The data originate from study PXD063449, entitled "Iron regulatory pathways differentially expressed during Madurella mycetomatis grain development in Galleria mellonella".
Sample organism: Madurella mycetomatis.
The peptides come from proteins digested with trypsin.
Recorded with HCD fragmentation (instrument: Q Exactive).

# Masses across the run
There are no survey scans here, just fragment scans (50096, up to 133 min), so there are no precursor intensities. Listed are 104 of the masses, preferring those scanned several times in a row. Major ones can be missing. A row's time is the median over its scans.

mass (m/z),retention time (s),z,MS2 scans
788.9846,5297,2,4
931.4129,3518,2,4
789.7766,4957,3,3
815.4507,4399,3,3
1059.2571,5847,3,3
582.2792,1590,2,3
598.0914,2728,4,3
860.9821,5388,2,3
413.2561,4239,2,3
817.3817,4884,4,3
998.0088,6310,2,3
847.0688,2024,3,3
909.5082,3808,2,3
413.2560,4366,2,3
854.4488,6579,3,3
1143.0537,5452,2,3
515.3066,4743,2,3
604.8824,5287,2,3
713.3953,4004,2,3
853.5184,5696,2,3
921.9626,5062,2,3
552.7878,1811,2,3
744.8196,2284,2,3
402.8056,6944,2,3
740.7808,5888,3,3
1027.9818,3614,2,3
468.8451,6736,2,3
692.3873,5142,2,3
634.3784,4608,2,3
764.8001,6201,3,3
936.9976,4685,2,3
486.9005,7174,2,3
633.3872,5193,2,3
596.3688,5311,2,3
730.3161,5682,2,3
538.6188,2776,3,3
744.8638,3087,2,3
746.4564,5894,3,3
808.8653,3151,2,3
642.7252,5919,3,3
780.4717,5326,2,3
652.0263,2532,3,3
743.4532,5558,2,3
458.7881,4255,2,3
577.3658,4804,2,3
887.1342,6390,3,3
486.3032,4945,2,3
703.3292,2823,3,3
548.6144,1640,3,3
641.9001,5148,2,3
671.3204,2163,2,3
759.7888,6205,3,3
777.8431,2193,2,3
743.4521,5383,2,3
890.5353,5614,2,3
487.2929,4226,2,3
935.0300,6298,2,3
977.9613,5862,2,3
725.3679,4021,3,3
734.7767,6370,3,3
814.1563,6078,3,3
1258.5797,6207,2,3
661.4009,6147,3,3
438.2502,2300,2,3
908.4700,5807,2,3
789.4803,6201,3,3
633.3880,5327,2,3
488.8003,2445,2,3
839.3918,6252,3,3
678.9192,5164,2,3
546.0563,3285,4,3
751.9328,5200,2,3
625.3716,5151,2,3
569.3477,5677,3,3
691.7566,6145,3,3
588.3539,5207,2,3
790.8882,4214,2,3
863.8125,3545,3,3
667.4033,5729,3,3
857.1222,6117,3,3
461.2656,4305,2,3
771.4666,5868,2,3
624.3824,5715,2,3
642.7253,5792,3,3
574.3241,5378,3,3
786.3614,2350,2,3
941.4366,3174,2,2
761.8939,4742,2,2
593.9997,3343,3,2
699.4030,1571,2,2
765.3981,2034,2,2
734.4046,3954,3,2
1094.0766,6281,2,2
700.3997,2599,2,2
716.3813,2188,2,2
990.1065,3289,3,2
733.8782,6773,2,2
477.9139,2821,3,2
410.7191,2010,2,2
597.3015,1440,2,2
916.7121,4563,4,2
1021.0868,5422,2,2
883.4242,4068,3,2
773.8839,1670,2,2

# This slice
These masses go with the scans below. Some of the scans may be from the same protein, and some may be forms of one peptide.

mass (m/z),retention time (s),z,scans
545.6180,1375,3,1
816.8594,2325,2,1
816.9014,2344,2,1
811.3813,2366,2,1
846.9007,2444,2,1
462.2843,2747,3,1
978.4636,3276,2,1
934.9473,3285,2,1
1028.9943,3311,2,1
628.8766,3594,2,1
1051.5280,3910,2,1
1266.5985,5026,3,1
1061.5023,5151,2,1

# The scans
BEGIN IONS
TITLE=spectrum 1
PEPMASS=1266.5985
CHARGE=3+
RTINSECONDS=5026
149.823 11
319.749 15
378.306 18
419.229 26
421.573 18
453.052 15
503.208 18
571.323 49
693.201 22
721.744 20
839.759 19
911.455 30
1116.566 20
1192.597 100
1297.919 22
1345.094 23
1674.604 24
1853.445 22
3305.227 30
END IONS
Matches:
#1 ATFVVVDAPEDGGAEENVVGFAQWDPPSPQDAPEVR as its M+2 isotope, 60%
#2 anything else, 40%
From: Puromycin N-acetyltransferase (MMYC01_203336, A0A175W9Y8), if the peptide is right
Peak annotations:
- 1192.597: y_11
- 571.323: y_5
- 911.455: y_8
- 419.229: b_4

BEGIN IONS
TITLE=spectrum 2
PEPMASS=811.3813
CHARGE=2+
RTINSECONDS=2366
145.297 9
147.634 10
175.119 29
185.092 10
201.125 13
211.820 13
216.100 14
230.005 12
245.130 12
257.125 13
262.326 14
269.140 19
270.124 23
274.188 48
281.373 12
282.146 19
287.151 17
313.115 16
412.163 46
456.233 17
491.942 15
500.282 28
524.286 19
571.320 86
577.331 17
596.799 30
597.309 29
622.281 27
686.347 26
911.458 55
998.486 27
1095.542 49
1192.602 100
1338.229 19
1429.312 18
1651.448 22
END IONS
Matches:
#1 QWDPPSPQDAPEVR, 99%
From: Puromycin N-acetyltransferase (MMYC01_203336, A0A175W9Y8)
Peak annotations:
- 1192.602: y_11
- 571.320: y_5
- 911.458: y_8
- 1095.542: y_10
- 274.188: y_2
- 412.163: b_3-H2O
- 596.799: y_11 2+
- 175.119: y_1
- 500.282: y_4
- 622.281: internal PPSPQD
- 998.486: y_9
- 686.347: y_6
- 282.146: internal PPS
- 287.151: a_2
- 456.233: y_8 2+
- 185.092: internal PS

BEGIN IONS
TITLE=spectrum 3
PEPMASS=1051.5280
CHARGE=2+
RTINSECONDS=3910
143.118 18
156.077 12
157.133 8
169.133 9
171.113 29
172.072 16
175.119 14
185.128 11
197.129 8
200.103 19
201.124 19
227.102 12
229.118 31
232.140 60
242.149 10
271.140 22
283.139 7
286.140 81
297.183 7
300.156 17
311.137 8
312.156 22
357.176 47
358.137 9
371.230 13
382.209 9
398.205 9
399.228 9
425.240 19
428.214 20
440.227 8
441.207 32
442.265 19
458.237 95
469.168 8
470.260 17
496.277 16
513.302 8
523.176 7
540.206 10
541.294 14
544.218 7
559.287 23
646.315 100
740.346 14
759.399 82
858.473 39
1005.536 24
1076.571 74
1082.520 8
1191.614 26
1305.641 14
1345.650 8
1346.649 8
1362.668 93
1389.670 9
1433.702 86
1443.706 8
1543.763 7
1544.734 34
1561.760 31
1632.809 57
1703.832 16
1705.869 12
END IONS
Matches:
#1 GLDLAAQAGNDAFVISTPEGR, 99%
From: Puromycin N-acetyltransferase (MMYC01_203336, A0A175W9Y8)
Peak annotations:
- 646.315: y_6
- 458.237: y_4
- 1362.668: y_13
- 1433.702: y_14
- 759.399: y_7
- 286.140: b_3
- 1076.571: y_10
- 232.140: y_2
- 1632.809: y_16
- 858.473: y_8
- 1544.734: y_15-NH3
- 441.207: y_4-NH3
- 1561.760: y_15
- 229.118: internal LD
- 171.113: b_2
- 1005.536: y_9
- 559.287: y_5
- 271.140: internal AAQ
- 442.265: a_5
- 201.124: internal IS
- 200.103: internal AQ
- 143.118: a_2
- 300.156: internal DLA
- 470.260: b_5
- 172.072: internal GN
- 1703.832: y_17
- 541.294: b_6
- 175.119: y_1
- 1305.641: y_12
- 371.230: a_4
- 227.102: internal PE
- 185.128: internal LA
- 358.137: internal AGND
- 399.228: b_4
- 157.133: internal LA-CO
- 1346.649: y_13-NH3 isotope
- 1345.650: y_13-NH3
- 440.227: y_4-H2O
- 513.302: a_6
- 1543.763: b_16

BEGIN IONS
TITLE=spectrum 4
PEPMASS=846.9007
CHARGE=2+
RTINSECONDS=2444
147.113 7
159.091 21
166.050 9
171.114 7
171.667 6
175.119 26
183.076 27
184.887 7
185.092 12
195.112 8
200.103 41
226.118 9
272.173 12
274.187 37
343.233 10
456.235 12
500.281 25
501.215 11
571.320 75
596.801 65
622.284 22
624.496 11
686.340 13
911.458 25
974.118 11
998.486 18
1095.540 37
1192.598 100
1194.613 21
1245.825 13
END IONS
Against scan 2, this peptide measures about 71.04 Da heavier. Shared peaks include that scan's y_5, y_6, y_8, y_8 2+, y_9, y_10, y_11 and y_11 2+.
Matches:
#1 AQWDPPSPQDAPEVR, 99%
From: Puromycin N-acetyltransferase (MMYC01_203336, A0A175W9Y8)
Peak annotations:
- 1192.598: y_11
- 571.320: y_5
- 596.801: y_11 2+
- 200.103: b_2
- 1095.540: y_10
- 274.187: y_2
- 183.076: b_2-NH3
- 175.119: y_1
- 911.458: y_8
- 500.281: y_4
- 622.284: internal PPSPQD
- 159.091: W immonium
- 998.486: y_9
- 686.340: y_6
- 456.235: y_8 2+
- 185.092: internal PS
- 501.215: b_4
- 226.118: internal PQ
- 195.112: internal PP

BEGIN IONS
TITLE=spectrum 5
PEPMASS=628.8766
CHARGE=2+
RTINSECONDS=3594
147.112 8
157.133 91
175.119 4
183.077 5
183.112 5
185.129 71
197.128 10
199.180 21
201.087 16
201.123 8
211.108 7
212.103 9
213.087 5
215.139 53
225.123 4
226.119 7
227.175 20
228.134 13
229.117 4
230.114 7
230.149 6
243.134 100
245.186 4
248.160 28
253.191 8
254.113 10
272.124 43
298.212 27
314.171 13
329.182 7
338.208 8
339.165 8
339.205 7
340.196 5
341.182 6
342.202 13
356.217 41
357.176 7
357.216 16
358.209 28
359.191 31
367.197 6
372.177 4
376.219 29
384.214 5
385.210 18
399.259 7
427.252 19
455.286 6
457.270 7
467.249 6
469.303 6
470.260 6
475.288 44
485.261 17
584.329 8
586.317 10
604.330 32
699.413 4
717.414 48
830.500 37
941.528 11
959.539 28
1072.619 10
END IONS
Matches:
#1 AIIEILEVQTK, 99%
From: Puromycin N-acetyltransferase (MMYC01_203336, A0A175W9Y8)
Peak annotations:
- 243.134: internal IE
- 157.133: a_2
- 185.129: b_2
- 215.139: internal IE-CO
- 717.414: y_6
- 475.288: y_4
- 356.217: internal IIE
- 830.500: y_7
- 604.330: y_5
- 359.191: y_3-NH3
- 376.219: y_3
- 358.209: y_3-H2O
- 248.160: y_2
- 959.539: y_8
- 298.212: b_3
- 199.180: internal II-CO
- 227.175: internal II
- 427.252: b_4
- 485.261: internal EILE
- 228.134: internal VQ
- 342.202: internal LEV
- 941.528: y_8-H2O
- 1072.619: y_9
- 586.317: y_5-H2O
- 212.103: internal QT-H2O
- 201.123: internal EV-CO
- 338.208: internal IIE-H2O
- 339.165: internal EVQ-H2O
- 147.112: y_1
- 357.176: internal EVQ
- 399.259: a_4
- 211.108: internal EV-H2O
- 329.182: internal VQT
- 230.114: internal QT
- 470.260: internal LEVQ
- 230.149: y_2-H2O
- 469.303: internal IIEI
- 455.286: internal ILEV
- 229.117: internal EV
- 225.123: internal IE-H2O

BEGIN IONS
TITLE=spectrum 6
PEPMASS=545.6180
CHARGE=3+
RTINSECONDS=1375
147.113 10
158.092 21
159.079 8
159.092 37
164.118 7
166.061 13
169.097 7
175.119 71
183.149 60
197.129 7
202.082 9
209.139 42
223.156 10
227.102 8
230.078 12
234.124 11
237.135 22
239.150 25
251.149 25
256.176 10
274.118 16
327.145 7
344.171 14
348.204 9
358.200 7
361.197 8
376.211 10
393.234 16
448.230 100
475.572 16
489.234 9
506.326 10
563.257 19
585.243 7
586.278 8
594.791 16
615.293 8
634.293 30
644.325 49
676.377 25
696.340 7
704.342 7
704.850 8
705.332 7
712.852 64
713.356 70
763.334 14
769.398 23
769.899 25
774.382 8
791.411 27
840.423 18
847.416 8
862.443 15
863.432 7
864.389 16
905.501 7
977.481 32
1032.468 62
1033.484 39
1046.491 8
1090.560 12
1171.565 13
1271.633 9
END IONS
Matches:
#1 PLHVRPATEADSWR, 99%
From: Puromycin N-acetyltransferase (MMYC01_203336, A0A175W9Y8)
Peak annotations:
- 448.230: y_3
- 175.119: y_1
- 713.356: y_12 2+ isotope
- 712.852: y_12 2+
- 1032.468: y_9
- 183.149: a_2
- 644.325: y_11 2+
- 209.139: internal HV-CO
- 159.092: W immonium
- 634.293: y_5
- 769.899: y_13 2+ isotope
- 251.149: internal LH
- 769.398: y_13 2+
- 237.135: internal HV
- 158.092: y_1-NH3
- 563.257: y_4
- 594.791: y_10 2+
- 475.572: y_12 3+
- 274.118: internal SW
- 864.389: y_7
- 393.234: internal HVR
- 344.171: y_2-NH3
- 763.334: y_6
- 223.156: internal LH-CO
- 256.176: internal VR
- 348.204: b_3
- 586.278: y_10-NH3 2+
- 361.197: y_2
- 704.850: y_12-NH3 2+ isotope
- 704.342: y_12-NH3 2+
- 169.097: internal PA

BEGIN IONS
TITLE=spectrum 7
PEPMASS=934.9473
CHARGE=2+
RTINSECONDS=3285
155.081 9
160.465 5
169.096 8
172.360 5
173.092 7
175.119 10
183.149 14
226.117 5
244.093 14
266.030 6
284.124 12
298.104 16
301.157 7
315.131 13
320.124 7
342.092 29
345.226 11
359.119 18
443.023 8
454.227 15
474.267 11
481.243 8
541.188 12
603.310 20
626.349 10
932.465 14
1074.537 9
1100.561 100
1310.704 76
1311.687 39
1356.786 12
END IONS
Matches:
#1 EADQDPLPATLDEEGLR, 90%
From: Puromycin N-acetyltransferase (MMYC01_203336, A0A175W9Y8)
Peak annotations:
- 1100.561: y_10
- 1310.704: y_12
- 603.310: y_5
- 359.119: internal DQD
- 298.104: b_3-H2O
- 454.227: internal QDPL
- 932.465: y_8
- 244.093: internal DQ
- 315.131: internal ADQ
- 541.188: b_5-H2O
- 345.226: y_3
- 474.267: y_4
- 175.119: y_1
- 169.096: internal PA
- 173.092: a_2

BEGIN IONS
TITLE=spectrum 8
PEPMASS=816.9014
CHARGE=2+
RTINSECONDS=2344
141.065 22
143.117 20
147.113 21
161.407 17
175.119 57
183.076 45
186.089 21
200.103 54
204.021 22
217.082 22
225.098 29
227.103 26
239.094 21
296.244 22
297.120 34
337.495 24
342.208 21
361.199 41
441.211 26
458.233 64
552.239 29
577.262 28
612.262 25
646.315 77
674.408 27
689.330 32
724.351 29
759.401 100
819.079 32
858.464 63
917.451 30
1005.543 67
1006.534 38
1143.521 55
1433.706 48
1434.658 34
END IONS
Compared with scan 3, the neutral mass is about 469.25 Da lighter. Shared peaks include that scan's y_1, y_4, y_6, y_7, y_8, y_9 and y_14.
Matches:
#1 AQAGNDAFVISTPEGR, 90%
From: Puromycin N-acetyltransferase (MMYC01_203336, A0A175W9Y8)
Peak annotations:
- 759.401: y_7
- 646.315: y_6
- 1005.543: y_9
- 458.233: y_4
- 858.464: y_8
- 175.119: y_1
- 200.103: b_2
- 1433.706: y_14
- 183.076: b_2-NH3
- 441.211: y_4-NH3
- 227.103: internal PE

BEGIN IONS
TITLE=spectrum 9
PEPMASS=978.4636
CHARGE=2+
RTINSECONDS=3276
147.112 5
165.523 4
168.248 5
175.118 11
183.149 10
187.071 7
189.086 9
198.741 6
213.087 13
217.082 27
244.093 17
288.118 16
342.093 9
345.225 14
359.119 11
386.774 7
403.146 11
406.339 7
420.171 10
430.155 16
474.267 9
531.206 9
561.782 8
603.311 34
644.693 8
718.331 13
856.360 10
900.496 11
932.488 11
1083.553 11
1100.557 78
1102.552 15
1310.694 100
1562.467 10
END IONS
Relative to scan 7, the neutral mass is about 87.03 Da heavier. Recurring here: that scan's y_1, y_3, y_4, y_5, y_10 and y_12.
Matches:
#1 SEADQDPLPATLDEEGLR, 99%
From: Puromycin N-acetyltransferase (MMYC01_203336, A0A175W9Y8)
Peak annotations:
- 1310.694: y_12
- 1100.557: y_10
- 603.311: y_5
- 217.082: b_2
- 244.093: internal DQ
- 430.155: internal ADQD
- 288.118: b_3
- 345.225: y_3
- 718.331: y_6
- 213.087: internal DP
- 175.118: y_1
- 403.146: b_4
- 359.119: internal DQD
- 856.360: b_8
- 531.206: b_5
- 189.086: a_2
- 474.267: y_4
- 187.071: internal AD

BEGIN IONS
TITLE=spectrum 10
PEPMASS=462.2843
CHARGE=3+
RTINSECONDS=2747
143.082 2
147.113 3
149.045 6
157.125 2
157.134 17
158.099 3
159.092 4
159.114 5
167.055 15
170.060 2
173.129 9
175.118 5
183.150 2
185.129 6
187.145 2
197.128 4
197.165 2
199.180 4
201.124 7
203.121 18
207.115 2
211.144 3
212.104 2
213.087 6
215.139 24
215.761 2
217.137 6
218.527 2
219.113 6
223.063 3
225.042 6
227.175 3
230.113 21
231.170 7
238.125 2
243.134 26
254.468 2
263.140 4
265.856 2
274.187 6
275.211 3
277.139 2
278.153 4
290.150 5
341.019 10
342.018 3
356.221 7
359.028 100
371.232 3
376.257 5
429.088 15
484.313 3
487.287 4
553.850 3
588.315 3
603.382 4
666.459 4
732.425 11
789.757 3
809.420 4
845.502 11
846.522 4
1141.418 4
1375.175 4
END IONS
Compared with scan 5, the neutral mass is about 128.09 Da heavier. Recurring here: scan 5's b_2 and y_1. Moved by the same mass: that scan's y_2 to 376.257 (y_3 here), y_4 to 603.382 (y_5 here), y_5 to 732.425 (y_6 here), y_6 to 845.502 (y_7 here).
Matches:
#1 AIIEILEVQTKK, 90%
From: Puromycin N-acetyltransferase (MMYC01_203336, A0A175W9Y8)
Peak annotations:
- 157.134: a_2
- 845.502: y_7
- 732.425: y_6
- 185.129: b_2
- 376.257: y_3
- 603.382: y_5
- 487.287: y_4-NH3
- 147.113: y_1
- 275.211: y_2

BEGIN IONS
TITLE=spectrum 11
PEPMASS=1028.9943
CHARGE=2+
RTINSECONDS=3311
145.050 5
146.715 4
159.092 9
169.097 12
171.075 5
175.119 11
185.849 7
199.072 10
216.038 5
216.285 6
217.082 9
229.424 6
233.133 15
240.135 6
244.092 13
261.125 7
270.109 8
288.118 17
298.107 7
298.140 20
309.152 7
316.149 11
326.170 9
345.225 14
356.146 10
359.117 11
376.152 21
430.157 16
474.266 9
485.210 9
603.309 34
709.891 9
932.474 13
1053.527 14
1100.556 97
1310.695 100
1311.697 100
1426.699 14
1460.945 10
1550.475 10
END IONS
Matches:
#1 VSEADQDPLPATLDEEGLR as its M+2 isotope, 45%
#2 VSEADQ(+0.98)DPLPATLDEEGLR as its M+1 isotope, 45%
The 1 Da shift has two readings: isotope or deamidation.
From: Puromycin N-acetyltransferase (MMYC01_203336, A0A175W9Y8)
Peak annotations (best match):
- 1311.697: y_12 isotope
- 1310.695: y_12
- 1100.556: y_10
- 603.309: y_5
- 298.140: b_3-H2O
- 288.118: internal SEA
- 430.157: internal ADQD
- 345.225: y_3
- 244.092: internal DQ
- 932.474: y_8
- 169.097: b_2-H2O
- 175.119: y_1
- 316.149: b_3
- 359.117: internal DQD
- 199.072: internal SE-H2O
- 326.170: internal DPL
- 474.266: y_4
- 217.082: internal SE
- 270.109: internal SEA-H2O

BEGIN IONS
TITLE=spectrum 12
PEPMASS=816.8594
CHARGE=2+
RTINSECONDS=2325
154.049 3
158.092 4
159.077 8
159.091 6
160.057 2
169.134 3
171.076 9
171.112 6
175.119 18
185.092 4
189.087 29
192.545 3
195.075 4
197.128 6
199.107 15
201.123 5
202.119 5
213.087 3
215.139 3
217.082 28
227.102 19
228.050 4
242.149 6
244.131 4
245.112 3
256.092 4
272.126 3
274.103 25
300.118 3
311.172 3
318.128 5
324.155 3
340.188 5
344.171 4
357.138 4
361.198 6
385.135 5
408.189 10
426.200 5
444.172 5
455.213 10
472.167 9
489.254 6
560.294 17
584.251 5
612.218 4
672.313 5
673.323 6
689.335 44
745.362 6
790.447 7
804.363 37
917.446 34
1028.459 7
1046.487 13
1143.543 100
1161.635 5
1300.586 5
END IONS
Matches:
#1 SETGDPELDEAQWR, 99%
From: Puromycin N-acetyltransferase (MMYC01_203336, A0A175W9Y8)
Peak annotations:
- 1143.543: y_9
- 689.335: y_5
- 804.363: y_6
- 917.446: y_7
- 189.087: a_2
- 217.082: b_2
- 274.103: internal TGD
- 227.102: internal PE
- 175.119: y_1
- 560.294: y_4
- 199.107: internal PE-CO
- 1046.487: y_8
- 455.213: internal DPEL
- 472.167: b_5-H2O
- 159.077: internal TG
- 361.198: y_2
- 159.091: W immonium
- 489.254: y_3
- 340.188: internal PEL
- 444.172: internal DEAQ
- 318.128: b_3
- 672.313: y_5-NH3
- 185.092: internal DP-CO
- 256.092: internal TGD-H2O
- 344.171: y_2-NH3
- 357.138: b_4-H2O
- 158.092: y_1-NH3
- 213.087: internal DP
- 300.118: b_3-H2O

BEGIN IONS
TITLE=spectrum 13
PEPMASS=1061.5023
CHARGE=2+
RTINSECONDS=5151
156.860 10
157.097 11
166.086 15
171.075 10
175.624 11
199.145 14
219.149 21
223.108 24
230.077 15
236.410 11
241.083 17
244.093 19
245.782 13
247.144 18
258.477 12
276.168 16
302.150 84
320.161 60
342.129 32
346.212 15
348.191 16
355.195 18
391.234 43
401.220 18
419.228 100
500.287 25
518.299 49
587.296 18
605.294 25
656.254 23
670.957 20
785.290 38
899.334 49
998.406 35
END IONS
Matches:
#1 ATFVVVDAPEDGGAEENVVGF, 90%
From: Puromycin N-acetyltransferase (MMYC01_203336, A0A175W9Y8)
Peak annotations:
- 419.228: b_4
- 302.150: b_3-H2O
- 320.161: b_3
- 518.299: b_5
- 391.234: a_4
- 342.129: internal PED
- 500.287: b_5-H2O
- 223.108: y_2
- 219.149: internal FV-CO
- 244.093: internal EN
- 247.144: internal FV
- 401.220: b_4-H2O
- 348.191: internal TFV
- 230.077: internal DGG
- 166.086: y_1
- 346.212: internal FVV
- 199.145: internal VV
- 157.097: internal VG

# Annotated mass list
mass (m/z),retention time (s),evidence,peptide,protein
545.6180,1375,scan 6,PLHVRPATEADSWR,Puromycin N-acetyltransferase (A0A175W9Y8)
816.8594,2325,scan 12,SETGDPELDEAQWR,Puromycin N-acetyltransferase (A0A175W9Y8)
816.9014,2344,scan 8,AQAGNDAFVISTPEGR,Puromycin N-acetyltransferase (A0A175W9Y8)
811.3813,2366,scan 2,QWDPPSPQDAPEVR,Puromycin N-acetyltransferase (A0A175W9Y8)
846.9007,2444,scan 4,AQWDPPSPQDAPEVR,Puromycin N-acetyltransferase (A0A175W9Y8)
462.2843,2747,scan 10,AIIEILEVQTKK,Puromycin N-acetyltransferase (A0A175W9Y8)
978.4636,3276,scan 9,SEADQDPLPATLDEEGLR,Puromycin N-acetyltransferase (A0A175W9Y8)
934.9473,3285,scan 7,EADQDPLPATLDEEGLR,Puromycin N-acetyltransferase (A0A175W9Y8)
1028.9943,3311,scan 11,VSEADQDPLPATLDEEGLR as its M+2 isotope (uncertain),Puromycin N-acetyltransferase (A0A175W9Y8)
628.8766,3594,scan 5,AIIEILEVQTK,Puromycin N-acetyltransferase (A0A175W9Y8)
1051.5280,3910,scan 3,GLDLAAQAGNDAFVISTPEGR,Puromycin N-acetyltransferase (A0A175W9Y8)
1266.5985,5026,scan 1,ATFVVVDAPEDGGAEENVVGFAQWDPPSPQDAPEVR as its M+2 isotope (uncertain),"Puromycin N-acetyltransferase (A0A175W9Y8), if the peptide is right"
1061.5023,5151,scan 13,ATFVVVDAPEDGGAEENVVGF,Puromycin N-acetyltransferase (A0A175W9Y8)

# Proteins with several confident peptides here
- Scans 2, 3, 4, 5, 6, 7, 8, 9, 10, 11, 12 and 13: 12 peptides of Puromycin N-acetyltransferase (MMYC01_203336, A0A175W9Y8). These scans cover residues 2-15, 41-54, 67-102, 105-135 and 170-190 of its 225 residues. Scan 1 may belong here too.